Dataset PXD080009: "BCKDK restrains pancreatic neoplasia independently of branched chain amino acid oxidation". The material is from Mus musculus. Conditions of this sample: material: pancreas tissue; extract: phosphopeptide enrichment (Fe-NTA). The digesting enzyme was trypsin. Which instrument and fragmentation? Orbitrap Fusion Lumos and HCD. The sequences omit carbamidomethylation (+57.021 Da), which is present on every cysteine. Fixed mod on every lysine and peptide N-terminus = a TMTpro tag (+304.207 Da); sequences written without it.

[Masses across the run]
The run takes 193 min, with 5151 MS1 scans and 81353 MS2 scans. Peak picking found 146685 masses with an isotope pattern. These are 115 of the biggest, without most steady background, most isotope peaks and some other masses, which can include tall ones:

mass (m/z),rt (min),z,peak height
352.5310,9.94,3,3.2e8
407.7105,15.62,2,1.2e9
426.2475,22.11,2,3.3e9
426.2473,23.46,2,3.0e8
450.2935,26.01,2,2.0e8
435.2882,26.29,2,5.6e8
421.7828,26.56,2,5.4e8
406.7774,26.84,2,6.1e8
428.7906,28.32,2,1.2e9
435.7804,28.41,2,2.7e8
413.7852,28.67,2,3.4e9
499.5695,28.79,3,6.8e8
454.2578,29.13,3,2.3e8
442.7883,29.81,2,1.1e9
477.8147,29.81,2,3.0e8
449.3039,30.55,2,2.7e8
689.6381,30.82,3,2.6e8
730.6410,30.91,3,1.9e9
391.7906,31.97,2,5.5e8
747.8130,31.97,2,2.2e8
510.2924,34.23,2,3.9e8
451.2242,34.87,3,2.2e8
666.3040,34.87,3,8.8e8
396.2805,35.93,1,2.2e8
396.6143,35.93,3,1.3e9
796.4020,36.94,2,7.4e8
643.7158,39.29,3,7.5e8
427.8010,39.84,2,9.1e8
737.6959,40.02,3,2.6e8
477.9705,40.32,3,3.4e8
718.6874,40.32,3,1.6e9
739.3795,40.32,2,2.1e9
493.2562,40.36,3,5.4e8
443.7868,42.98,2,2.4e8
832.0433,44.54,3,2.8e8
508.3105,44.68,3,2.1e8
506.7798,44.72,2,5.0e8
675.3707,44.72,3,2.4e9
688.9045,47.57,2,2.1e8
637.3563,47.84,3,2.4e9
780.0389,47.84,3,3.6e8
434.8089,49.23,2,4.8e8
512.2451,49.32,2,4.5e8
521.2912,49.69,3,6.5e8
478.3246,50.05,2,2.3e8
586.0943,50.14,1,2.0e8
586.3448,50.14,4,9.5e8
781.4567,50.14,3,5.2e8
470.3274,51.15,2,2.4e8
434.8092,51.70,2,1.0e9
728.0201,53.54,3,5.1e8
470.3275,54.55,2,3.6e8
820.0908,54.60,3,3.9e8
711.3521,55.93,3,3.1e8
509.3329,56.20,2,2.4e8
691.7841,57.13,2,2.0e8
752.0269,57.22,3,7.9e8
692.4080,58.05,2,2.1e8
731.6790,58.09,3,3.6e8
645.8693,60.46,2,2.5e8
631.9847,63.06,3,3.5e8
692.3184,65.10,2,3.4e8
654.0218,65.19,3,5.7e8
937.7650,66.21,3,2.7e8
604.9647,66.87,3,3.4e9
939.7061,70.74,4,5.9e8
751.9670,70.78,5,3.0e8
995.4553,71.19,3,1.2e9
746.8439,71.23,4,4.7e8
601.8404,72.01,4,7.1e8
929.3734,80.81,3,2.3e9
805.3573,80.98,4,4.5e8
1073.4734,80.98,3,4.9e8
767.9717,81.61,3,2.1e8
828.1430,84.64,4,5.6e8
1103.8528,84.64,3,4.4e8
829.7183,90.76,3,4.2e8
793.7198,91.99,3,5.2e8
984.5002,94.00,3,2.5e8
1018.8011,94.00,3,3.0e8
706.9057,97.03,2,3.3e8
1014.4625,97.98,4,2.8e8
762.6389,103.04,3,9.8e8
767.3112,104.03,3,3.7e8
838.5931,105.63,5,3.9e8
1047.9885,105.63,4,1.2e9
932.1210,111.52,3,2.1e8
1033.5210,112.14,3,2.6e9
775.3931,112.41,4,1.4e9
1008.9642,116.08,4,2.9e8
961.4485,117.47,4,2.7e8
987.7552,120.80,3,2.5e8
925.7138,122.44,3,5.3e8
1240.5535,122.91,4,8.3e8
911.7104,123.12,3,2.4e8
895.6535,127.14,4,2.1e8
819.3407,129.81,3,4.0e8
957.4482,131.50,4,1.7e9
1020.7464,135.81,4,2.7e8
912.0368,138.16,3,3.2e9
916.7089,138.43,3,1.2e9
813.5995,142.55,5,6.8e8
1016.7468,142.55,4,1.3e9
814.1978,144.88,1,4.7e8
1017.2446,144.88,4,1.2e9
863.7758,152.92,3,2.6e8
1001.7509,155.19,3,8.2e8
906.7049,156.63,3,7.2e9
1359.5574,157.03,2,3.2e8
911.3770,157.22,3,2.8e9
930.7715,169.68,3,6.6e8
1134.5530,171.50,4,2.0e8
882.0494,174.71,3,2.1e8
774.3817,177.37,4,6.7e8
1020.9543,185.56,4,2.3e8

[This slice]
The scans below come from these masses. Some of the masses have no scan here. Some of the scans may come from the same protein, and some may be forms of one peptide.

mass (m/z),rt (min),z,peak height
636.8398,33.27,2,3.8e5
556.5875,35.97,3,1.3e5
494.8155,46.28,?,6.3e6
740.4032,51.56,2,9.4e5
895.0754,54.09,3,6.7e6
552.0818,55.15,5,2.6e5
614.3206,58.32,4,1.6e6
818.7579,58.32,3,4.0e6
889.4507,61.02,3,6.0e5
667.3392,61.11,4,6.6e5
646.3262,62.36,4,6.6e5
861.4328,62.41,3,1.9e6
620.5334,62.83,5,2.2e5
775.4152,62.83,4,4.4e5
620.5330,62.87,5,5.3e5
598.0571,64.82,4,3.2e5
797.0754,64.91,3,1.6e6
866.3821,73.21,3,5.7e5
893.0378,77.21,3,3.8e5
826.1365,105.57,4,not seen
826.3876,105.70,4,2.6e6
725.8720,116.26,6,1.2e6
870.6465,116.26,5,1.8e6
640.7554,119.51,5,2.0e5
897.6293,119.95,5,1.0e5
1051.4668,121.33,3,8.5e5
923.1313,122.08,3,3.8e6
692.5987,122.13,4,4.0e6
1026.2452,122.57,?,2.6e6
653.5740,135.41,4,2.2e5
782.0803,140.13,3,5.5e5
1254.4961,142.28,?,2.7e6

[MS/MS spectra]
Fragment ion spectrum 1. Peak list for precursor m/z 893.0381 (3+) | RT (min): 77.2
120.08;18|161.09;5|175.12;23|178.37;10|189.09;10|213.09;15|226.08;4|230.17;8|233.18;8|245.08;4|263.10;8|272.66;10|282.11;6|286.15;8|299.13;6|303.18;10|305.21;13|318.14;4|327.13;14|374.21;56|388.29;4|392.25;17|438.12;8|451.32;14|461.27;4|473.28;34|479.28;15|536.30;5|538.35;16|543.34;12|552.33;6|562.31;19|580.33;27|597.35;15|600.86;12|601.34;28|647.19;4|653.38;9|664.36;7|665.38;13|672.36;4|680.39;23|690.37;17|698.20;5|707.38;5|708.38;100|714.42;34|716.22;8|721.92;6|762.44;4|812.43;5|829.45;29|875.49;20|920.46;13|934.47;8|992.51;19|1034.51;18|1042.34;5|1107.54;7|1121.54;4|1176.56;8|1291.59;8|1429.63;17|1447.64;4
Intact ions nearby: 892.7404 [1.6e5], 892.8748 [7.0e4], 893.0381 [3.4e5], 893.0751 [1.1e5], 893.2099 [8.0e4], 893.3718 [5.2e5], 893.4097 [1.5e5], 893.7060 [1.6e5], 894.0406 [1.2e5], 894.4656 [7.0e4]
Fragment matches: int. ST-CO = 161.09, y1 = 175.12, int. ST = 189.09, int. PD = 213.09, y2-NH3 = 286.15, y2 = 303.18, cleaved tag = 305.21, int. PDN = 327.13, y3 = 374.21, b1 = 392.25, b2-H2O = 461.27, y4 = 473.28, b2 = 479.28, a3 = 552.33, b3-H2O = 562.31, b3 = 580.33, y5 = 601.34, a4 = 680.39, b4-H2O = 690.37, b4 = 708.38, y6 = 714.42, y7-NH3 = 812.43, y7 = 829.45, b6 = 920.46, y8 = 992.51, b7 = 1034.51, y9 = 1107.54, b8 = 1121.54, y10-H3PO4 = 1176.56, y11-H3PO4 = 1291.59
Putative peptide: SSTQPDNSS[Phospho]DS[Phospho]DYDLQVAQR
Estimated probability: 0.95
Lower-ranked matches: SSTQPDNS[Phospho]SDS[Phospho]DYDLQVAQR (0.05)
Protein: T-cell surface glycoprotein CD5 (Cd5, P13379)

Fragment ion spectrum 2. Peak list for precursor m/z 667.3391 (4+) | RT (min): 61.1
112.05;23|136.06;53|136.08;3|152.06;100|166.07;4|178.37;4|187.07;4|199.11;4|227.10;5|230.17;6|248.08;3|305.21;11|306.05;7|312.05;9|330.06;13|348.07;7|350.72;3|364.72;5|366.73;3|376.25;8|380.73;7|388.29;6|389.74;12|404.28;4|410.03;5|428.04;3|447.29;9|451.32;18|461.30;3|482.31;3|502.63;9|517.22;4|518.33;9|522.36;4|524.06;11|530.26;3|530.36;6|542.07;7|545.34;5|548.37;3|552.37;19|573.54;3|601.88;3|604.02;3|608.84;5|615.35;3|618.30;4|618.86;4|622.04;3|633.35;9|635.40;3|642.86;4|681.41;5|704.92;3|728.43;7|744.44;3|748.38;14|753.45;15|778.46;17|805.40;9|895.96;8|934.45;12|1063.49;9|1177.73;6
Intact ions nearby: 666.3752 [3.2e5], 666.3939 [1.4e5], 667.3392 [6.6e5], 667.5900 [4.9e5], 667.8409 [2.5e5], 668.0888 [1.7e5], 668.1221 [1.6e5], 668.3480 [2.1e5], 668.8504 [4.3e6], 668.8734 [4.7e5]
Fragment matches: cleaved tag = 305.21, b1 = 376.25, y4-H2O 2+ = 380.73, y4 2+ = 389.74, b2 = 447.29, y1 = 451.32, b3 = 518.33, y2 = 552.37, b4-H2O = 615.35, b4 = 633.35, y3 = 681.41, y7-H3PO4 2+ = 704.92, b5 = 748.38, y8-H3PO4 2+ = 753.45, y4 = 778.46, b6 = 805.40, b12-H3PO4 2+ = 895.96, b7 = 934.45, b8 = 1063.49
Putative peptide: AAADDGEEPKS[Phospho]EPETK
Estimated probability: 0.99
Protein: DNA repair nuclease/redox regulator APEX1 (Apex1, P28352)

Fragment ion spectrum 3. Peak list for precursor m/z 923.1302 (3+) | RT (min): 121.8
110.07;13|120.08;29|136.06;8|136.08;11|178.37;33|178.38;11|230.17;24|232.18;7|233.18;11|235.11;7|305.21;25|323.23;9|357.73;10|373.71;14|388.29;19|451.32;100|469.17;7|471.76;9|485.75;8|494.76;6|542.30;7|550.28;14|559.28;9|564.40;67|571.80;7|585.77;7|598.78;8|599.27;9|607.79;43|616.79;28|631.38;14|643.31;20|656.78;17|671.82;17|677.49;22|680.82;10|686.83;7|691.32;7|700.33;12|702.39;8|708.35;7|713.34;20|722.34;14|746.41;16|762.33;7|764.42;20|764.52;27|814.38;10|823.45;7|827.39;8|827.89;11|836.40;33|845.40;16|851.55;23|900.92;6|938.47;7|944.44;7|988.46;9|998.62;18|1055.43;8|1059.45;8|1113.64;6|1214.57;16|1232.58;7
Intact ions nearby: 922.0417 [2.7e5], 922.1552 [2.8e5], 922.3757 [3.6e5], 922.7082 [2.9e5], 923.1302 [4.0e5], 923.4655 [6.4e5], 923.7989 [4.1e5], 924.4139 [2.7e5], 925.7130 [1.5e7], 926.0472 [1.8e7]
Fragment matches: immonium H = 110.07, immonium F = 120.08, int. FS = 235.11, cleaved tag = 305.21, b4-H3PO4 2+ = 373.71, y1 = 451.32, int. DSHE = 469.17, b6-H3PO4 2+ = 485.75, b7-H3PO4 2+ = 550.28, y2 = 564.40, b8-H3PO4 2+ = 607.79, b3-H3PO4 = 631.38, b9-H3PO4 2+ = 643.31, b8 2+ = 656.78, b10-H3PO4 2+ = 671.82, y3 = 677.49, b11-H3PO4 2+ = 722.34, b4-H3PO4 = 746.41, b11-H2O 2+ = 762.33, y4 = 764.52, b13-H3PO4 2+ = 836.40, y5 = 851.55, y6 = 998.62, y7 = 1113.64, b8-H3PO4 = 1214.57
Putative peptide: RTS[Phospho]DSHEDAGTLDFSSLLK
Estimated probability: 0.60
Lower-ranked matches: RTSDS[Phospho]HEDAGTLDFSSLLK (0.25); RT[Phospho]SDSHEDAGTLDFSSLLK (0.15)
Protein: Myosin-binding protein C, cardiac-type (Mybpc3, Q3UIK0)

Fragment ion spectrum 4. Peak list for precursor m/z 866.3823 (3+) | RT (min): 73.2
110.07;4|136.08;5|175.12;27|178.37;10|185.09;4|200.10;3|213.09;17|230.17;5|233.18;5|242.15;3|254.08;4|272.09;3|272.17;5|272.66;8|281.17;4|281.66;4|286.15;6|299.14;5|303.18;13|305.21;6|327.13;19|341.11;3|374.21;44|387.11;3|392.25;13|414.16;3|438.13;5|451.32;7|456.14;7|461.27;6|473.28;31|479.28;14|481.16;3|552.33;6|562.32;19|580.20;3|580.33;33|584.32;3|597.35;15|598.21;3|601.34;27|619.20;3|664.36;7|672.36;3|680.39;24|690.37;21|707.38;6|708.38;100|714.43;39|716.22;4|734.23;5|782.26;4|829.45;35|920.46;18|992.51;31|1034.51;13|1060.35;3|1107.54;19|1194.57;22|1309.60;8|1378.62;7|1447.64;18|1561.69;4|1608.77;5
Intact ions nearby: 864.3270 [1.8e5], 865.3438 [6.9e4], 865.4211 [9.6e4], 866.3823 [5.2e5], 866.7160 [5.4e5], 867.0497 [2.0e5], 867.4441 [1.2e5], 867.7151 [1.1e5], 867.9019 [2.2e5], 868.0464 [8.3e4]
Relative to scan 1, this peptide measures about 79.97 Da lighter. Recurring here: that scan's y2, y3, y4, y5, y6, y7, y8 and y9.
Fragment matches: immonium Y = 136.08, y1 = 175.12, int. PD-CO = 185.09, int. AQ = 200.10, int. PD = 213.09, int. LQ = 242.15, y2-NH3 = 286.15, y2 = 303.18, cleaved tag = 305.21, int. PDN = 327.13, y3 = 374.21, b1 = 392.25, int. PDNS = 414.16, b2-H2O = 461.27, y4 = 473.28, b2 = 479.28, int. DSDY = 481.16, a3 = 552.33, b3-H2O = 562.32, b3 = 580.33, y5-NH3 = 584.32, y5 = 601.34, a4 = 680.39, b4-H2O = 690.37, b4 = 708.38, y6 = 714.43, y7 = 829.45, b6 = 920.46, y8 = 992.51, b7 = 1034.51, y9 = 1107.54, y10 = 1194.57, y11 = 1309.60, y12-H3PO4 = 1378.62
Putative peptide: SSTQPDNSS[Phospho]DSDYDLQVAQR
Estimated probability: 0.85
Lower-ranked matches: SSTQPDNS[Phospho]SDSDYDLQVAQR (0.15)
Protein: T-cell surface glycoprotein CD5 (Cd5, P13379)

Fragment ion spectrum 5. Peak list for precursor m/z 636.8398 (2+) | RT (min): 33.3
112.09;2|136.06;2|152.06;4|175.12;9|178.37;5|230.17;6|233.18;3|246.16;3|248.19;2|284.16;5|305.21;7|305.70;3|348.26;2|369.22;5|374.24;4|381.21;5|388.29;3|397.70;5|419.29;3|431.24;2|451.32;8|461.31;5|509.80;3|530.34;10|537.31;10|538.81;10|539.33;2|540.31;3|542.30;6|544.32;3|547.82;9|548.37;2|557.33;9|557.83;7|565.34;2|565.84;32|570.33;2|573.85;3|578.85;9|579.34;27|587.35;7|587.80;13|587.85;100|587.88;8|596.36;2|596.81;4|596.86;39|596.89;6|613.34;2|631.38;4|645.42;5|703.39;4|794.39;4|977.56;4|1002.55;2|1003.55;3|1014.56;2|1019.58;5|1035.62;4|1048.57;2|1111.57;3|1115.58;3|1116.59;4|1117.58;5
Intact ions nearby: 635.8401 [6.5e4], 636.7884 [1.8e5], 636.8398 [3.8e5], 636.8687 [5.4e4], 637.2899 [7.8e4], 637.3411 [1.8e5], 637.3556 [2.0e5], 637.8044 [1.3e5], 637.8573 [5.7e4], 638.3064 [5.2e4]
Fragment matches: immonium R-NH3 = 112.09, y1 = 175.12, cleaved tag = 305.21, y5 = 431.24, b1 = 461.31, y6 = 544.32, parent-H3PO4 2+ = 587.85, y7-H3PO4 = 613.34, b3-H3PO4 = 631.38
Putative peptide: RTS[Phospho]LAGAGR
Estimated probability: 0.90
Lower-ranked matches: RT[Phospho]SLAGAGR (0.10)
Protein: Myosin-binding protein C, cardiac-type (Mybpc3, Q3UIK0)

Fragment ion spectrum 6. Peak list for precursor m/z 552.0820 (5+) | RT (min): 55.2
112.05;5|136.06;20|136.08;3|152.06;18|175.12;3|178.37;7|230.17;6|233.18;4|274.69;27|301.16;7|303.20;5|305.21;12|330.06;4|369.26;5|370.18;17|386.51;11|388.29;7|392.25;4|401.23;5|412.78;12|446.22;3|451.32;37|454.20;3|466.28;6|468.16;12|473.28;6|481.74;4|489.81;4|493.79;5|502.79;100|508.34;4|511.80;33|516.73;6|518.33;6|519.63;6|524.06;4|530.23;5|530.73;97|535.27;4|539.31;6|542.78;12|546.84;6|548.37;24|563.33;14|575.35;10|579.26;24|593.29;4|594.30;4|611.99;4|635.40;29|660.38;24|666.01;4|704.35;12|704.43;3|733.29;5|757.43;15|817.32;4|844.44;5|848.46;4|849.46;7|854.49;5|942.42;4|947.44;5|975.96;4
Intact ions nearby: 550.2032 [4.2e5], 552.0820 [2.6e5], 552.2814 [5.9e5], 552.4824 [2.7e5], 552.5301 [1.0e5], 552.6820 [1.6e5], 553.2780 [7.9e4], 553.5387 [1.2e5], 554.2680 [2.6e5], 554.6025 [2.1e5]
Fragment matches: immonium Y = 136.08, y2 2+ = 274.69, cleaved tag = 305.21, b1 2+ = 369.26, b2 2+ = 412.78, y1 = 451.32, b4 2+ = 489.81, b5 2+ = 518.33, b6 2+ = 546.84, y2 = 548.37, b7 2+ = 575.35
Putative peptide: KSPGGGGNDGDRGS[Phospho]YDPK
Estimated probability: 0.60
Lower-ranked matches: KSPGGGGNDGDRGSY[Phospho]DPK (0.30)
Protein: Isoform Alpha of Nectin-2 (Nectin2, P32507-2) (or a close relative)

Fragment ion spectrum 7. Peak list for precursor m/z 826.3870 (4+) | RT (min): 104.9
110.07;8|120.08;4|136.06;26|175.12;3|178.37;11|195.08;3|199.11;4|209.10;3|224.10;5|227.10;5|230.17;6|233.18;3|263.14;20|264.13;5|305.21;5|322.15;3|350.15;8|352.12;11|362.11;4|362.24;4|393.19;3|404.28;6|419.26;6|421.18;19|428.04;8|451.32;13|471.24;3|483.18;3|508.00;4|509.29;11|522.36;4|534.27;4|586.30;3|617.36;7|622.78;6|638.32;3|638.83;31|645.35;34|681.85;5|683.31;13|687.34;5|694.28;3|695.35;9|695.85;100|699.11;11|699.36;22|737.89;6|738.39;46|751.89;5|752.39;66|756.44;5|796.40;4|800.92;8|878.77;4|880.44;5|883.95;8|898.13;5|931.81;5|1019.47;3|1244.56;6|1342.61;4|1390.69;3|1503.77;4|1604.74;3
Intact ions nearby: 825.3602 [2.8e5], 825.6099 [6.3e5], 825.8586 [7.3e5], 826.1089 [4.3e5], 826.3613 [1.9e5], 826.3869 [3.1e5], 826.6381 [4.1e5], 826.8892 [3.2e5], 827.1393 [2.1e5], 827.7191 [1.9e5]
Fragment matches: immonium H = 110.07, immonium F = 120.08, int. HA = 209.10, y2 = 263.14, cleaved tag = 305.21, int. PDH = 350.15, int. PPS[Phospho] = 362.11, b1 = 404.28, int. PDHA = 421.18, y4 = 471.24, b7 2+ = 509.29, b10 2+ = 638.83, y6 = 683.31, b11-NH3 2+ = 687.34, b11 2+ = 695.85, b12 2+ = 752.39, y7 = 796.40, b13 2+ = 800.92, b15-H3PO4 2+ = 883.95, b11 = 1390.69, b12 = 1503.77, y16-H3PO4 = 1604.74
Putative peptide: VVGGREN[Deamidated]GSDNLPPS[Phospho]PGSGDQTLPDHAPF
Estimated probability: 0.90
Protein: Tumor protein D54 (Tpd52l2, Q9CYZ2)

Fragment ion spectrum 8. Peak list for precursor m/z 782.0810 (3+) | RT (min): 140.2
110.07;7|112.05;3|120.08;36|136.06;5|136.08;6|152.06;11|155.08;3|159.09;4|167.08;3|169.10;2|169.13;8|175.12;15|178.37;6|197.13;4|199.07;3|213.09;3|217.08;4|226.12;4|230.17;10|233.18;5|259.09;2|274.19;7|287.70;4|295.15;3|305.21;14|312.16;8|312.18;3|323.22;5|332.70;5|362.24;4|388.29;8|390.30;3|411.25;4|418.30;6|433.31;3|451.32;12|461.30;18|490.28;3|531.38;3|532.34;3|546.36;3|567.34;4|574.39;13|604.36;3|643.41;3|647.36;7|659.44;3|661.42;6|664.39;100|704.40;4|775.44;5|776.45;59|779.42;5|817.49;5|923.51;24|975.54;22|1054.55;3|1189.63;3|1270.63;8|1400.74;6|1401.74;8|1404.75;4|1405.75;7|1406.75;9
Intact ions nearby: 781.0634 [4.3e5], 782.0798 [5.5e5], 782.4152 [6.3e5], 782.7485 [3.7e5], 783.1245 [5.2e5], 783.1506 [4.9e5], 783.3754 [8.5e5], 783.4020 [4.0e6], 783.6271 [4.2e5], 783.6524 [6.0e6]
Fragment matches: immonium H = 110.07, immonium F = 120.08, int. PG = 155.08, int. VP-CO = 169.13, y1 = 175.12, int. VP = 197.13, int. TD-H2O = 199.07, int. DP = 213.09, int. TD = 217.08, y2-NH3 = 295.15, cleaved tag = 305.21, int. DVP = 312.16, y2 = 312.18, y6 2+ = 332.70, b1 = 362.24, y3 = 411.25, a2 = 433.31, b2 = 461.30, int. PGVVH = 490.28, y5 = 567.34, b3 = 574.39, b4-H2O = 643.41, y6-NH3 = 647.36, b4 = 661.42, y6 = 664.39, b5 = 776.45, y7 = 779.42, b6 = 923.51, y9 = 975.54, b7 = 1054.55, y11 = 1189.63, b9 = 1270.63
Putative peptide: GVLSDFMTDVPVDPGVVHR
Estimated probability: 0.99
Protein: Tumor protein D54 (Tpd52l2, Q9CYZ2)

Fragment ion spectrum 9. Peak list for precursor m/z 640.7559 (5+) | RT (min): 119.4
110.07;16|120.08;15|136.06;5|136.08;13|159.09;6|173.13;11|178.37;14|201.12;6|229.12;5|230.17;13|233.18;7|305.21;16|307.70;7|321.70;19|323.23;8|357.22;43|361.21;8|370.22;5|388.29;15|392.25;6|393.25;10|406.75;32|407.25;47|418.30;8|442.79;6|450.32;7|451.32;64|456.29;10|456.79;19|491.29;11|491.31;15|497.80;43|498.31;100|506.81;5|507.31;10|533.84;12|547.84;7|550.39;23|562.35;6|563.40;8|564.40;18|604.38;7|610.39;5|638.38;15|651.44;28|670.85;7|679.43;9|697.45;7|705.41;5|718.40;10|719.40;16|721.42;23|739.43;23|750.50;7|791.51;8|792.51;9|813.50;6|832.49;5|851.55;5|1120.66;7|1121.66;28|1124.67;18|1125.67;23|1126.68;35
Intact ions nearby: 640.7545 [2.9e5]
Fragment matches: immonium F = 120.08, immonium Y = 136.08, cleaved tag = 305.21, b1 = 392.25, y1 = 451.32, b2 = 491.31, y2 = 550.39, a3 = 610.39, b3 = 638.38, y3 = 651.44, b4-H2O = 721.42, b4 = 739.43, y4 = 750.50, y5 = 851.55
Putative peptide: SVFTVEGAEKEDEGVYTVTVK
Estimated probability: 0.90
Protein: Myosin-binding protein C, cardiac-type (Mybpc3, Q3UIK0)

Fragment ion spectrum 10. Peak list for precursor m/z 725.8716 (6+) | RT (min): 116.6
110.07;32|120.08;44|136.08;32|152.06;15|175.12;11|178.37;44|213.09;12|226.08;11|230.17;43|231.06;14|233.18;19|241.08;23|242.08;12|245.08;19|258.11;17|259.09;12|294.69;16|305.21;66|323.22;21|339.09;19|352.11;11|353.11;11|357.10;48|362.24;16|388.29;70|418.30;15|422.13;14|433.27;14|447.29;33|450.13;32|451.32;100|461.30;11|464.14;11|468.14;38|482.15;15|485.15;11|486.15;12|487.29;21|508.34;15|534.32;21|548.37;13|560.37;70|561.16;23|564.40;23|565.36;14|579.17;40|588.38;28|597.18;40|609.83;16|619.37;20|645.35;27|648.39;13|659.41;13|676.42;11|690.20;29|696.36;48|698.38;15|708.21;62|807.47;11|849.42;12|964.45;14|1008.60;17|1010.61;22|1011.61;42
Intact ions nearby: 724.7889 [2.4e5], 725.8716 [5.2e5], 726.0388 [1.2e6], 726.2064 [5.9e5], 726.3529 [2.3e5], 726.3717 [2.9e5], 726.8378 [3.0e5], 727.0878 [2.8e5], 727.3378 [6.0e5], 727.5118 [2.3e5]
Fragment matches: immonium H = 110.07, immonium F = 120.08, immonium Y = 136.08, y2 2+ = 294.69, cleaved tag = 305.21, b2 = 447.29, y1 = 451.32, y7 2+ = 487.29, b3 = 560.37, y2 = 588.38, y9 2+ = 609.83, y10 2+ = 645.35, y3 = 659.41
Putative peptide: AAIPPPVY[Phospho]EEPDRPRSPTGPSNSFLANMGGTVAHK picked at isotope +1
Estimated probability: 0.20
Lower-ranked matches: AAIPPPVYEEPDRPRS[Phospho]PTGPSNSFLANMGGTVAHK picked at isotope +1 (0.20); AAIPPPVY[Phospho]EEPDRPRSPTGPSN[Deamidated]SFLANMGGTVAHK (0.05)
Protein: Splicing factor 45 (Rbm17, Q8JZX4), if the peptide is right

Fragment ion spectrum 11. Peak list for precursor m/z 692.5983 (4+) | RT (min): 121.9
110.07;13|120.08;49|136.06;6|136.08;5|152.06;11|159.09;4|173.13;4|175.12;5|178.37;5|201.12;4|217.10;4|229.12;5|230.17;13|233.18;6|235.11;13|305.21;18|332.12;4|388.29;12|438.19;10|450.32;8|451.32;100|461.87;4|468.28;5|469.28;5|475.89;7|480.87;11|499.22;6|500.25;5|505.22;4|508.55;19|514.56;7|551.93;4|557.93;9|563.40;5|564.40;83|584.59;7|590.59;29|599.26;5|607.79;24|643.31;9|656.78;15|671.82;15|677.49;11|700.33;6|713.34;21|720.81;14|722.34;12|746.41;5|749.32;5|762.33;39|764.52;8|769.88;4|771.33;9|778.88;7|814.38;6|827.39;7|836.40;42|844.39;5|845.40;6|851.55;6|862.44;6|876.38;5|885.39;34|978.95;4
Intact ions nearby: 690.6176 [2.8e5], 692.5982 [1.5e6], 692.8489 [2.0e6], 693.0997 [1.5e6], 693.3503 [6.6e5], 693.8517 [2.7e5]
Fragment matches: immonium H = 110.07, immonium F = 120.08, int. SL-CO = 173.13, int. SL = 201.12, int. FS-H2O = 217.10, int. LD = 229.12, int. FS = 235.11, cleaved tag = 305.21, b8 3+ = 438.19, y1 = 451.32, b9 3+ = 461.87, b10 3+ = 480.87, b11 3+ = 514.56, y2 = 564.40, b13 3+ = 590.59, b7 2+ = 599.26, b8-H3PO4 2+ = 607.79, b9-H3PO4 2+ = 643.31, b8 2+ = 656.78, b10-H3PO4 2+ = 671.82, y3 = 677.49, b10 2+ = 720.81, b11-H3PO4 2+ = 722.34, b4-H3PO4 = 746.41, b11-H2O 2+ = 762.33, y4 = 764.52, b11 2+ = 771.33, b12-H3PO4 2+ = 778.88, b13-H3PO4 2+ = 836.40, b4 = 844.39, y5 = 851.55, b13-H2O 2+ = 876.38, b13 2+ = 885.39
Putative peptide: RTS[Phospho]DSHEDAGTLDFSSLLK
Estimated probability: 0.40
Lower-ranked matches: RT[Phospho]SDSHEDAGTLDFSSLLK (0.30); RTSDS[Phospho]HEDAGTLDFSSLLK (0.30)
Protein: Myosin-binding protein C, cardiac-type (Mybpc3, Q3UIK0)

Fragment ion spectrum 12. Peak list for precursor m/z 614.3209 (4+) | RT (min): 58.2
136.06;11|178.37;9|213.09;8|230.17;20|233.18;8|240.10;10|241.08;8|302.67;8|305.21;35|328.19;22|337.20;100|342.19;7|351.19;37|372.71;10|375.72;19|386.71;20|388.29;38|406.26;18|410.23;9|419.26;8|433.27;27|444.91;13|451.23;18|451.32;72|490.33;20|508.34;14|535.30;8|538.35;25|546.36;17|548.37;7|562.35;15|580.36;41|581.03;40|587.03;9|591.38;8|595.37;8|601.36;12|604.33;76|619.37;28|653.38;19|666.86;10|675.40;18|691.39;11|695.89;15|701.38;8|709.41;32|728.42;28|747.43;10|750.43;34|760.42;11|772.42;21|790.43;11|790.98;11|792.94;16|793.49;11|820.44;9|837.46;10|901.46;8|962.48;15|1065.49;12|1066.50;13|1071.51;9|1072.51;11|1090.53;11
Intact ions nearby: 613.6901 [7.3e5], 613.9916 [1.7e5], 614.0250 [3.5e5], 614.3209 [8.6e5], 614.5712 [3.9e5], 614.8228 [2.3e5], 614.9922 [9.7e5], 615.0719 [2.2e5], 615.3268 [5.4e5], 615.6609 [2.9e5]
Fragment matches: cleaved tag = 305.21, b1 = 406.26, y4-H2O 2+ = 410.23, y1 = 451.32, b2 = 535.30, y2-H2O = 562.35, y2 = 580.36, int. EGK-H2O = 601.36, b3-H3PO4 = 604.33, int. EGK = 619.37, y3-H2O = 691.39, b8-H3PO4 2+ = 695.89, b4-H3PO4 = 701.38, y3 = 709.41, y7 2+ = 728.42, int. GKEQ = 747.43, b9-H3PO4 2+ = 760.42, b5-H3PO4 = 772.42, y8 2+ = 792.94, y4-NH3 = 820.44, y4 = 837.46, b6-H3PO4 = 901.46
Putative peptide: TES[Phospho]PAEGKEQEEK
Estimated probability: 0.99
Protein: Matrin-3 (Matr3, Q8K310)

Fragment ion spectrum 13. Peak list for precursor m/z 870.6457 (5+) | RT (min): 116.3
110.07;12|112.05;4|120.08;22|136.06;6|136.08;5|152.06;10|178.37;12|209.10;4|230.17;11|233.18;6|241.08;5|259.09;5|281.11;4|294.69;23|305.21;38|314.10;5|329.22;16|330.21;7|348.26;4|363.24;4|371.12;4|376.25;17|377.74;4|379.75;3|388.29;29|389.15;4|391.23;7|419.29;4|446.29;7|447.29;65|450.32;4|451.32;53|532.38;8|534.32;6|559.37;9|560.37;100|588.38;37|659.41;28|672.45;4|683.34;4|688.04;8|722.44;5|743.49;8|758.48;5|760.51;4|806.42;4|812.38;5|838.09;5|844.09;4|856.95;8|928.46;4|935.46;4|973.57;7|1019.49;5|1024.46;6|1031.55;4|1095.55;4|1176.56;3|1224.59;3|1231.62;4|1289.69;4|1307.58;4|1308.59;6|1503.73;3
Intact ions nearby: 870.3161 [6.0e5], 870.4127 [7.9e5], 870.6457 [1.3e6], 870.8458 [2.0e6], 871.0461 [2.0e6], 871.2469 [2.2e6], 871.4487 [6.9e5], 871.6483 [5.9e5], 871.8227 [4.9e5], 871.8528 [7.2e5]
Fragment matches: immonium H = 110.07, immonium F = 120.08, immonium Y = 136.08, int. AH = 209.10, int. EE-H2O = 241.08, int. EE = 259.09, y2 2+ = 294.69, cleaved tag = 305.21, y3 2+ = 330.21, a1 = 348.26, b1 = 376.25, y4 2+ = 379.75, int. PPPV = 391.23, a2 = 419.29, b2 = 447.29, y1 = 451.32, a3 = 532.38, b3 = 560.37, y2 = 588.38, y3 = 659.41, int. PPPVYE = 683.34, y4 = 758.48, b20 3+ = 838.09, y7 = 973.57, b16-H3PO4 2+ = 1031.55, y10 = 1289.69
Putative peptide: AAIPPPVYEEPDRPRS[Phospho]PTGPSNSFLANMGGTVAHK
Estimated probability: 0.75
Protein: Splicing factor 45 (Rbm17, Q8JZX4), if the peptide is right

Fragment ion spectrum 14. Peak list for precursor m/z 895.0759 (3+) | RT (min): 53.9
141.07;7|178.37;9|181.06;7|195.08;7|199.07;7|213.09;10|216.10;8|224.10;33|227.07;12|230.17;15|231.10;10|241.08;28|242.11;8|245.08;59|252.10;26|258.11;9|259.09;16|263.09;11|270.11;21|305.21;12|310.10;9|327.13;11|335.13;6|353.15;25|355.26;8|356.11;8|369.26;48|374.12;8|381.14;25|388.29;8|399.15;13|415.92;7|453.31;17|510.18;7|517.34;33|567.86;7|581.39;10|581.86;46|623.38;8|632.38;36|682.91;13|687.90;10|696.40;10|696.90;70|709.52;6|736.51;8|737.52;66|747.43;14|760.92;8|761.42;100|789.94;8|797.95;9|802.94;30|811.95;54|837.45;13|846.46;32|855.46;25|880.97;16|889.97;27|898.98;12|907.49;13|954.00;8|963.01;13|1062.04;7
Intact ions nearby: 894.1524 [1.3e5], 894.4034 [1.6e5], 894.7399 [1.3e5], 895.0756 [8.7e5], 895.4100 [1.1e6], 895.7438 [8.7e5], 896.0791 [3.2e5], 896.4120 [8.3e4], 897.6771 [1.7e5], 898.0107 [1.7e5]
Fragment matches: int. ET-H2O = 213.09, int. SQ = 216.10, int. ET = 231.10, int. EE-H2O = 241.08, y2-H2O = 245.08, int. QE = 258.11, int. EE = 259.09, y2 = 263.09, cleaved tag = 305.21, b1 2+ = 369.26, y3-H2O = 374.12, b3 2+ = 453.31, b4 2+ = 517.34, b5 2+ = 581.86, b6-H2O 2+ = 623.38, b6 2+ = 632.38, b7-H2O 2+ = 687.90, b7 2+ = 696.90, a1 = 709.52, b1 = 737.52, b8 2+ = 761.42, b9-H2O 2+ = 802.94, b9 2+ = 811.95, b10-H2O 2+ = 846.46, b10 2+ = 855.46, b11-H2O 2+ = 889.97, b11 2+ = 898.98, b12-H2O 2+ = 954.00, b12 2+ = 963.01, b14-H3PO4 2+ = 1062.04
Putative peptide: KPAQETEETSSQES[Phospho]AEED
Estimated probability: 0.55
Lower-ranked matches: KPAQETEETSS[Phospho]QESAEED (0.20); KPAQETEETS[Phospho]SQESAEED (0.15); KPAQETEET[Phospho]SSQESAEED (0.10)
Protein: High mobility group protein HMGI-C (Hmga2, P52927)

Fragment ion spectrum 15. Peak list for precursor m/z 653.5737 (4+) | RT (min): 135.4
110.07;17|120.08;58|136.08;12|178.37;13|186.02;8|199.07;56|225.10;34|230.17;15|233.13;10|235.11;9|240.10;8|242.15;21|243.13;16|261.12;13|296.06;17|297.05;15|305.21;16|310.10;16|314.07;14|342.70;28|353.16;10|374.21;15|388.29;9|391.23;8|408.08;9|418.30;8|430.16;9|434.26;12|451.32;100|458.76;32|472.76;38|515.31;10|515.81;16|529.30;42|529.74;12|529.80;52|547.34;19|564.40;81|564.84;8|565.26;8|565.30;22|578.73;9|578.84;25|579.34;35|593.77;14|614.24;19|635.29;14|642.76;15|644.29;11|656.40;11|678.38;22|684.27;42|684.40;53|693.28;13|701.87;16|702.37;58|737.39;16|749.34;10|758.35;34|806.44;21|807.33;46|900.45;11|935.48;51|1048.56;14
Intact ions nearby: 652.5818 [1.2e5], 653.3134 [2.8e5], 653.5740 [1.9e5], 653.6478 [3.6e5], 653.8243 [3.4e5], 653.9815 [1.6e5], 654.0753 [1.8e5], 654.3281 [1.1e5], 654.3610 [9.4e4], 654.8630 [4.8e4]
Fragment matches: immonium H = 110.07, immonium F = 120.08, cleaved tag = 305.21, y1 = 451.32, b7-H3PO4 2+ = 529.74, y2 = 564.40, b8-H3PO4 2+ = 565.26, b7 2+ = 578.73, b9-H3PO4 2+ = 593.77, b8 2+ = 614.24, b9 2+ = 642.76, b10-H3PO4 2+ = 644.29, b10-H2O 2+ = 684.27, b10 2+ = 693.28, b12-H3PO4 2+ = 758.35, b12 2+ = 807.33
Putative peptide: TS[Phospho]DSHEDAGTLDFSSLLK
Estimated probability: 0.35
Lower-ranked matches: TSDS[Phospho]HEDAGTLDFSSLLK (0.30); T[Phospho]SDSHEDAGTLDFSSLLK (0.25)
Protein: Myosin-binding protein C, cardiac-type (Mybpc3, Q3UIK0)

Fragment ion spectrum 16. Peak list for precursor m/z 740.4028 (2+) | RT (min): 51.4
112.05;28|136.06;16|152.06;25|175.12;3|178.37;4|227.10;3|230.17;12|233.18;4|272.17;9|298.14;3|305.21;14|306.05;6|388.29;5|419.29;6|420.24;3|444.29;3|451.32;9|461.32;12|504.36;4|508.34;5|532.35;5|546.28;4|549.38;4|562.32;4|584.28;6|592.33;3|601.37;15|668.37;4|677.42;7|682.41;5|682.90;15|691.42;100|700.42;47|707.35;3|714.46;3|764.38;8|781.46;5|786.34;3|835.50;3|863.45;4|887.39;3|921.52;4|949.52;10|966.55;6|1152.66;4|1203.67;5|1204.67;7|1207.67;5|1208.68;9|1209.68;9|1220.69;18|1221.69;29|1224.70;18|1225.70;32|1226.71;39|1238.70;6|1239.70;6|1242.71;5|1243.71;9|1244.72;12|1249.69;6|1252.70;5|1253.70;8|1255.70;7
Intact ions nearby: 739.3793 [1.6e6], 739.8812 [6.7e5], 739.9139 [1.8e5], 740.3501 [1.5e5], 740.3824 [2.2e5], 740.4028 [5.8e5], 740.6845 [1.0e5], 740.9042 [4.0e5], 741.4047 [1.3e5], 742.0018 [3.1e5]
Fragment matches: cleaved tag = 305.21, y1 = 451.32, b1 = 461.32, a2 = 504.36, y2 = 508.34, b2 = 532.35, b3-H3PO4 = 601.37, y3 = 668.37, parent-H3PO4 2+ = 691.42, b4-H3PO4 = 714.46, y4 = 781.46, y6-H3PO4 = 921.52
Putative peptide: RAS[Phospho]LCGK
Estimated probability: 0.99
Protein: Kinesin light chain (Klc1, Q7M6Z7)

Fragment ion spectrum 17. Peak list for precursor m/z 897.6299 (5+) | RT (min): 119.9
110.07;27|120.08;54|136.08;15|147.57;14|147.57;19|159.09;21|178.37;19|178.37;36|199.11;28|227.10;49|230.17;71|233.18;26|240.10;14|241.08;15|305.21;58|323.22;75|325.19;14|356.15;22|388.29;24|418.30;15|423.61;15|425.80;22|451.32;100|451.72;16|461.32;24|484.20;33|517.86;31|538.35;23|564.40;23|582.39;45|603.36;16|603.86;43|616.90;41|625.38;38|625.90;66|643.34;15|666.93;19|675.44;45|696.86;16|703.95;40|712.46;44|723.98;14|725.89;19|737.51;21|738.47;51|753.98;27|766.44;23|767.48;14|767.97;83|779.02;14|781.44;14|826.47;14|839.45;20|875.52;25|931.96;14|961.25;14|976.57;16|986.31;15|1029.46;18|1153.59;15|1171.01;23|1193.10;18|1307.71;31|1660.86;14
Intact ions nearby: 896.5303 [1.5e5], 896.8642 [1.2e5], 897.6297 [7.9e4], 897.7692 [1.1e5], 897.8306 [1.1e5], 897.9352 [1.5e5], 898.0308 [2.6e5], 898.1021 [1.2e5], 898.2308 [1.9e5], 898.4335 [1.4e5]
Fragment matches: immonium H = 110.07, immonium W = 159.09, int. PE-CO = 199.11, int. PE = 227.10, cleaved tag = 305.21, int. PEE = 356.15, b2 2+ = 425.80, y1 = 451.32, b3 2+ = 461.32, int. QPEE = 484.20, b4 2+ = 517.86, y2 = 538.35, b5 2+ = 582.39, b6-H2O 2+ = 616.90, y3 = 625.38, b6 2+ = 625.90, b7 2+ = 675.44, y9 2+ = 696.86, b8 2+ = 703.95, b1 = 737.51, y4 = 738.47, b9 2+ = 767.97, y5 = 875.52, y6 = 976.57
Putative peptide: KIALESVGQPEEQMES[Phospho]GNCSGGDDDWTHLSSK
Estimated probability: 0.55
Lower-ranked matches: KIALESVGQPEEQMESGNCS[Phospho]GGDDDWTHLSSK (0.40)
Protein: Sequestosome-1 (Sqstm1, Q64337)

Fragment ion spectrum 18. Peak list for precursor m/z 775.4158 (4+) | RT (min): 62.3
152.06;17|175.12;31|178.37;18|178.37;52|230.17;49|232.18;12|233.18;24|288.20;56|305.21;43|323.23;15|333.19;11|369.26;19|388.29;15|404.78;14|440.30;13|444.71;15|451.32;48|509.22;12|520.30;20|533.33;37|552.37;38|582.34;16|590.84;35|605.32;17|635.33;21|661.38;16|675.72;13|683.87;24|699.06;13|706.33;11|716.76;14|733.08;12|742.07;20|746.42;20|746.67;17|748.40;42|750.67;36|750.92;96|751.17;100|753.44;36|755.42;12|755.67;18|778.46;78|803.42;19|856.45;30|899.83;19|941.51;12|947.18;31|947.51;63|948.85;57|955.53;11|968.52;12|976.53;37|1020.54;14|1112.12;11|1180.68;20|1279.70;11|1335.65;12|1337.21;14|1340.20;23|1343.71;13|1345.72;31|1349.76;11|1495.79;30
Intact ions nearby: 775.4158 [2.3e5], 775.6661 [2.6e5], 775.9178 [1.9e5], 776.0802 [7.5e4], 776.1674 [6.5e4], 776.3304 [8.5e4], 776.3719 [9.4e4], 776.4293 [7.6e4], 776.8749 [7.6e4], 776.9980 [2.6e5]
Against scan 2, the neutral mass is about 432.31 Da heavier. Recurring here: scan 2's y1, y2 and y4. Shifted by that mass: scan 2's b5 to 1180.68 (b6 here), b8 to 1495.79 (b9 here).
Fragment matches: cleaved tag = 305.21, b1 2+ = 369.26, b2 2+ = 404.78, b3 2+ = 440.30, y1 = 451.32, b5 2+ = 533.33, y2 = 552.37, b6-NH3 2+ = 582.34, b6 2+ = 590.84, b11 3+ = 675.72, b8 2+ = 683.87, b9 2+ = 748.40, parent-H3PO4 4+ = 750.92, parent-H3PO4 4+ M+1 = 751.17, y8-H3PO4 2+ = 753.44, y4 = 778.46, y12-H3PO4 2+ = 968.52, y6-H3PO4 = 976.53, b13-H3PO4 2+ = 1112.12, b6 = 1180.68, b9 = 1495.79
Putative peptide: KAAADDGEEPKS[Phospho]EPETK
Estimated probability: 0.99
Protein: DNA repair nuclease/redox regulator APEX1 (Apex1, P28352)

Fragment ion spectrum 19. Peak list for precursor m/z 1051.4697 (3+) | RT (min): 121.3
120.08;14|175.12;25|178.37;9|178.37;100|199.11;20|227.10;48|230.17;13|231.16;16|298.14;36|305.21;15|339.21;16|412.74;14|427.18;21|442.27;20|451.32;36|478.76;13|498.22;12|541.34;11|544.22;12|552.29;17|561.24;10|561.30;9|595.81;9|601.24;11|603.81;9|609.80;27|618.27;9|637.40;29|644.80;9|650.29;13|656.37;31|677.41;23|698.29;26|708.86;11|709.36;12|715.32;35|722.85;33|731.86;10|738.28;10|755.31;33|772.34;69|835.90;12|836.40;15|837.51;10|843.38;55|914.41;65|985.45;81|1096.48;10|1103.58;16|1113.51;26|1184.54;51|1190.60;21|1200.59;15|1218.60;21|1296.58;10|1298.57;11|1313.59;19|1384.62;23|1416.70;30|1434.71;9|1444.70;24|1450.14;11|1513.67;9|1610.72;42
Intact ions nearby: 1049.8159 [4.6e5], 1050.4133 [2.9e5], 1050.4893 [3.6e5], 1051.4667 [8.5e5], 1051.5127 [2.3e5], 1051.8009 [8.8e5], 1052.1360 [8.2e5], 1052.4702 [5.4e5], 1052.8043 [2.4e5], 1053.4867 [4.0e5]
Fragment matches: immonium F = 120.08, y1 = 175.12, int. PE-CO = 199.11, int. PE = 227.10, b1 2+ = 231.16, int. PEA = 298.14, cleaved tag = 305.21, b3-H3PO4 2+ = 339.21, b4-H3PO4 2+ = 412.74, int. EPEA = 427.18, int. PEAEA = 498.22, y4-NH3 = 544.22, y4 = 561.24, y5-NH3 = 601.24, b7-H3PO4 2+ = 609.80, y5 = 618.27, b3-H3PO4 = 677.41, y6-NH3 = 698.29, y6 = 715.32, b9-H3PO4 2+ = 722.85, y7-NH3 = 755.31, y7 = 772.34, b11-H3PO4 2+ = 835.90, b11-H3PO4 2+ M+1 = 836.40, y8 = 843.38, y9 = 914.41, y10 = 985.45, y11-NH3 = 1096.48, y11 = 1113.51, y12 = 1184.54, b7-H3PO4 = 1218.60, b21 2+ = 1296.58, b7-H2O = 1298.57, y13 = 1313.59, y14 = 1384.62, b9-H3PO4 = 1444.70, y15 = 1513.67, y16 = 1610.72
Putative peptide: RFS[Phospho]FCFSPEPEAEAQAAAGPGPCER
Estimated probability: 0.98
Protein: Sequestosome-1 (Sqstm1, Q64337)

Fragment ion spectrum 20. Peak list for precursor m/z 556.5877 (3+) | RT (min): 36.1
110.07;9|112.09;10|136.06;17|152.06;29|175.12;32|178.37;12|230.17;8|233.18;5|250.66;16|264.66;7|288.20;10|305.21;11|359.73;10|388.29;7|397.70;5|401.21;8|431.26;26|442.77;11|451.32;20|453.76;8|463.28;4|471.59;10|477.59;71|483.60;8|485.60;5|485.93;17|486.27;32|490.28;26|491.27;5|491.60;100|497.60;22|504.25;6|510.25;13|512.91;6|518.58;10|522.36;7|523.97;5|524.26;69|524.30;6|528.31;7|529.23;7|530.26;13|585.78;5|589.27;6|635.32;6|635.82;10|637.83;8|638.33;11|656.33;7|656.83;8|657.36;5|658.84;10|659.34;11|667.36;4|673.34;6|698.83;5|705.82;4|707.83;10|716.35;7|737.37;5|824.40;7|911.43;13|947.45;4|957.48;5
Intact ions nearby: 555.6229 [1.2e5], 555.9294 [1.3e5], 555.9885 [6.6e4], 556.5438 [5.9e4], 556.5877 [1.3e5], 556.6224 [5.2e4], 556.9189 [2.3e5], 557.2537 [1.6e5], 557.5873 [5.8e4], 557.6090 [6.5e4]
Fragment matches: immonium H = 110.07, immonium R-NH3 = 112.09, y1 = 175.12, cleaved tag = 305.21, b2-H3PO4 = 431.26, y4 = 486.27, b3-H3PO4 = 528.31, b2 = 529.23, y7 = 737.37, y8 = 824.40, y9 = 911.43, b8-H3PO4 = 947.45
Putative peptide: GS[Phospho]PMSSGGHPVDR
Estimated probability: 0.99
Protein: AP2 associated kinase 1 (Aak1, A0A571BEI2)

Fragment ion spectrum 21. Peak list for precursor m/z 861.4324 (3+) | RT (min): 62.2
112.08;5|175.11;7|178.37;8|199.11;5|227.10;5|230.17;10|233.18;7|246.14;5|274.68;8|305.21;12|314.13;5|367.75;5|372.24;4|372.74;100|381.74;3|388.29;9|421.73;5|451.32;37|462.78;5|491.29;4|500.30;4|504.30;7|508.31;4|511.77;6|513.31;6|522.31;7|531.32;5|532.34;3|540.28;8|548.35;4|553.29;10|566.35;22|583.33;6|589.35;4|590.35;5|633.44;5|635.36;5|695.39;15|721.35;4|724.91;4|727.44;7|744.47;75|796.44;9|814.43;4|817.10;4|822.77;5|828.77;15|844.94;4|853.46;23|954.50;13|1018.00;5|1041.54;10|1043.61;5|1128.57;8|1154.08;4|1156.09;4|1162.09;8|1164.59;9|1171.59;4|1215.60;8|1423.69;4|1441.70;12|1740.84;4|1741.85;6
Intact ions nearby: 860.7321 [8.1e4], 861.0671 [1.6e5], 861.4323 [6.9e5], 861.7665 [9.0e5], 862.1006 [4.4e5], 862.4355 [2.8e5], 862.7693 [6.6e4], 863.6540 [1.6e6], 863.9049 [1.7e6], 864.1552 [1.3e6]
Fragment matches: int. PT = 199.11, int. PE = 227.10, b2 2+ = 274.68, cleaved tag = 305.21, int. PES = 314.13, b4-H3PO4 2+ = 372.74, b4 2+ = 421.73, y1 = 451.32, b6-H2O 2+ = 511.77, b7-H3PO4 2+ = 522.31, b2-NH3 = 531.32, b2 = 548.35, y2 = 566.35, a3 = 633.44, b9-H3PO4 2+ = 635.36, y3 = 695.39, y11 2+ = 721.35, b4-H3PO4 = 744.47, y4 = 796.44, parent-H3PO4 3+ = 828.77, b14-H3PO4 2+ = 844.94, y5 = 853.46, y6 = 954.50, y7 = 1041.54, b7-H3PO4 = 1043.61, y8 = 1128.57, y9 = 1215.60, y11-H2O = 1423.69, y11 = 1441.70, y14 = 1740.84, y14 M+1 = 1741.85
Putative peptide: SRLT[Phospho]PTTPESSSTGTEDK
Estimated probability: 0.99
Protein: Sequestosome-1 (Sqstm1, Q64337)

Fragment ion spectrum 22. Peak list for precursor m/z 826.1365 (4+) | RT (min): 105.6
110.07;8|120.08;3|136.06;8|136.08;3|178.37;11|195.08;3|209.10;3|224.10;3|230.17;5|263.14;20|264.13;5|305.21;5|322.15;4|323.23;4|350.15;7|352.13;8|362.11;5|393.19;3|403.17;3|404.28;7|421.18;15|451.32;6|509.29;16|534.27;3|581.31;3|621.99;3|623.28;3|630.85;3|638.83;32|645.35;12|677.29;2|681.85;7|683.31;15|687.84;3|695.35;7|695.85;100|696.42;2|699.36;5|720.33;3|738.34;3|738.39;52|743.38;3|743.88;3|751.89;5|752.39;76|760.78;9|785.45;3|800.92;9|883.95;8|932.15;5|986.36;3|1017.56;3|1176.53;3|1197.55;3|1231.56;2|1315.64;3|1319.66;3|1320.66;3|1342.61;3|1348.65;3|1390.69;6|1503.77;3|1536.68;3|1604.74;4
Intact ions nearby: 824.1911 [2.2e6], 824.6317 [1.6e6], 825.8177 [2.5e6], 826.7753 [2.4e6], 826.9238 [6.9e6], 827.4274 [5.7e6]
Against scan 7, this peptide measures about 1.00 Da lighter. The peaks in common include scan 7's b1, y2 and y6. Shifted by that mass, divided by the ion's charge: scan 7's b11 2+ to 695.35, b12 2+ to 751.89.
Fragment matches: immonium H = 110.07, immonium F = 120.08, y2 = 263.14, cleaved tag = 305.21, b1 = 404.28, y6 = 683.31, b11 2+ = 695.35, b12-NH3 2+ = 743.38, b12 2+ = 751.89, y11 = 1197.55, y16-H3PO4 = 1604.74
Putative peptide: VVGGRENGSDNLPPS[Phospho]PGSGDQTLPDHAPF
Estimated probability: 0.70
Lower-ranked matches: VVGGRENGSDNLPPSPGS[Phospho]GDQTLPDHAPF (0.15)
Protein: Tumor protein D54 (Tpd52l2, Q9CYZ2)

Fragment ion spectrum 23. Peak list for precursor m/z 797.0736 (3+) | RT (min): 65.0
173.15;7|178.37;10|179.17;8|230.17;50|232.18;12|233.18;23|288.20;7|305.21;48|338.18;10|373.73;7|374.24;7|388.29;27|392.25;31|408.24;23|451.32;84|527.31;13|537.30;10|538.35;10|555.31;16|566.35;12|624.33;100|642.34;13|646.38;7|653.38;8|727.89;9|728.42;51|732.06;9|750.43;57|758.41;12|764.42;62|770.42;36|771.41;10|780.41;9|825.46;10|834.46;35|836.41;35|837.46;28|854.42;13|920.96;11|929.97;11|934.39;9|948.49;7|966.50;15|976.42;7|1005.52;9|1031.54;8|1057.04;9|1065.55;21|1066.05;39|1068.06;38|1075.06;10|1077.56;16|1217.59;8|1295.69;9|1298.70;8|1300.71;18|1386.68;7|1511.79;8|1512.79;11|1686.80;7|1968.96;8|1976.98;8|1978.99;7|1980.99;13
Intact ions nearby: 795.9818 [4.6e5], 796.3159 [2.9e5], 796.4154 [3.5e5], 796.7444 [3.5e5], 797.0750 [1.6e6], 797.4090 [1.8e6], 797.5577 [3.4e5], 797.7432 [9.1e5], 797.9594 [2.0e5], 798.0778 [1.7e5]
Fragment matches: cleaved tag = 305.21, b1 = 392.25, y1 = 451.32, a2 = 527.31, b2-H2O = 537.30, b2 = 555.31, y2 = 566.35, b3-H3PO4 = 624.33, y3 = 653.38, b8-H3PO4 2+ = 727.89, y8 2+ = 728.42, y4 = 750.43, parent-H3PO4 3+ = 764.42, b9-H3PO4 2+ = 771.41, y10-H2O 2+ = 825.46, y10 2+ = 834.46, b5-H3PO4 = 836.41, y5 = 837.46, b12-H3PO4 2+ = 920.96, b5 = 934.39, y6-H2O = 948.49, y6 = 966.50
Putative peptide: SYS[Phospho]PDGKESPSDK
Estimated probability: 0.99
Protein: Matrin-3 (Matr3, Q8K310)

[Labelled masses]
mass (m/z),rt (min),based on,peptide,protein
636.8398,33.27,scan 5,RTS[Phospho]LAGAGR (site uncertain),Mybpc3
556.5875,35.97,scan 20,GS[Phospho]PMSSGGHPVDR,Aak1
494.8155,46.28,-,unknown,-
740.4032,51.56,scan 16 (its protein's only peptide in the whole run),RAS[Phospho]LCGK,Klc1 (rests on one peptide)
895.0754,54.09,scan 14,KPAQETEETSSQES[Phospho]AEED (site uncertain),Hmga2
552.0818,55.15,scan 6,KSPGGGGNDGDRGS[Phospho]YDPK (site uncertain),Nectin2 (or a close relative)
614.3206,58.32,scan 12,TES[Phospho]PAEGKEQEEK,Matr3
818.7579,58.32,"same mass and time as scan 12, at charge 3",TES[Phospho]PAEGKEQEEK,Matr3
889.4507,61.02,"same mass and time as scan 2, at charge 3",AAADDGEEPKS[Phospho]EPETK,Apex1
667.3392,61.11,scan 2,AAADDGEEPKS[Phospho]EPETK,Apex1
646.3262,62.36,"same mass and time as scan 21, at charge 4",SRLT[Phospho]PTTPESSSTGTEDK,Sqstm1
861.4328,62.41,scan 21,SRLT[Phospho]PTTPESSSTGTEDK,Sqstm1
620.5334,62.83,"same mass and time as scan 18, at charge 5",KAAADDGEEPKS[Phospho]EPETK,Apex1
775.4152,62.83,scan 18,KAAADDGEEPKS[Phospho]EPETK,Apex1
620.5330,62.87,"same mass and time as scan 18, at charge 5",KAAADDGEEPKS[Phospho]EPETK,Apex1
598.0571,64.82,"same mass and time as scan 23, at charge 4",SYS[Phospho]PDGKESPSDK,Matr3
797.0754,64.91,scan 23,SYS[Phospho]PDGKESPSDK,Matr3
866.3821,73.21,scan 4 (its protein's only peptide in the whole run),SSTQPDNSS[Phospho]DSDYDLQVAQR (site uncertain),Cd5 (rests on one peptide)
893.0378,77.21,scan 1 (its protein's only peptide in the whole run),SSTQPDNSS[Phospho]DS[Phospho]DYDLQVAQR (site uncertain),Cd5 (rests on one peptide)
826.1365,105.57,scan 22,VVGGRENGSDNLPPS[Phospho]PGSGDQTLPDHAPF (site uncertain),Tpd52l2
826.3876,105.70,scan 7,VVGGREN[Deamidated]GSDNLPPS[Phospho]PGSGDQTLPDHAPF,Tpd52l2
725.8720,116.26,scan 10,AAIPPPVY[Phospho]EEPDRPRSPTGPSNSFLANMGGTVAHK picked at isotope +1 (only a guess),"Rbm17, if the peptide is right"
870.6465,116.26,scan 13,AAIPPPVYEEPDRPRS[Phospho]PTGPSNSFLANMGGTVAHK (uncertain),"Rbm17, if the peptide is right"
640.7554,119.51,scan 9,SVFTVEGAEKEDEGVYTVTVK,Mybpc3
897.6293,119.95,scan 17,KIALESVGQPEEQMES[Phospho]GNCSGGDDDWTHLSSK (site uncertain),Sqstm1
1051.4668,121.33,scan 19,RFS[Phospho]FCFSPEPEAEAQAAAGPGPCER,Sqstm1
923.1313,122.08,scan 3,RTS[Phospho]DSHEDAGTLDFSSLLK (site uncertain),Mybpc3
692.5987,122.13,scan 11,RTS[Phospho]DSHEDAGTLDFSSLLK (site uncertain),Mybpc3
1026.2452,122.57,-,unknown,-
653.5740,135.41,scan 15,TS[Phospho]DSHEDAGTLDFSSLLK (site uncertain),Mybpc3
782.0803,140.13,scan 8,GVLSDFMTDVPVDPGVVHR,Tpd52l2
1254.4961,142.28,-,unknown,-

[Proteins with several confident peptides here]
- Scans 2 and 18: 2 peptides of DNA repair nuclease/redox regulator APEX1 (Apex1, P28352). These scans cover residues 7-23 of its 317 residues.
- Scans 3, 5, 9, 11 and 15: 4 peptides of Myosin-binding protein C, cardiac-type (Mybpc3, Q3UIK0). These scans cover residues 279-306 and 738-758 of its 1278 residues.
- Scans 7, 8 and 22: 2 peptides of Tumor protein D54 (Tpd52l2, Q9CYZ2). These scans cover residues 16-34 and 192-220 of its 220 residues.
- Scans 12 and 23: 2 peptides of Matrin-3 (Matr3, Q8K310). These scans cover residues 596-608 and 617-629 of its 846 residues.
- Scans 17, 19 and 21: 3 peptides of Sequestosome-1 (Sqstm1, Q64337). These scans cover residues 22-46, 266-283 and 315-346 of its 442 residues.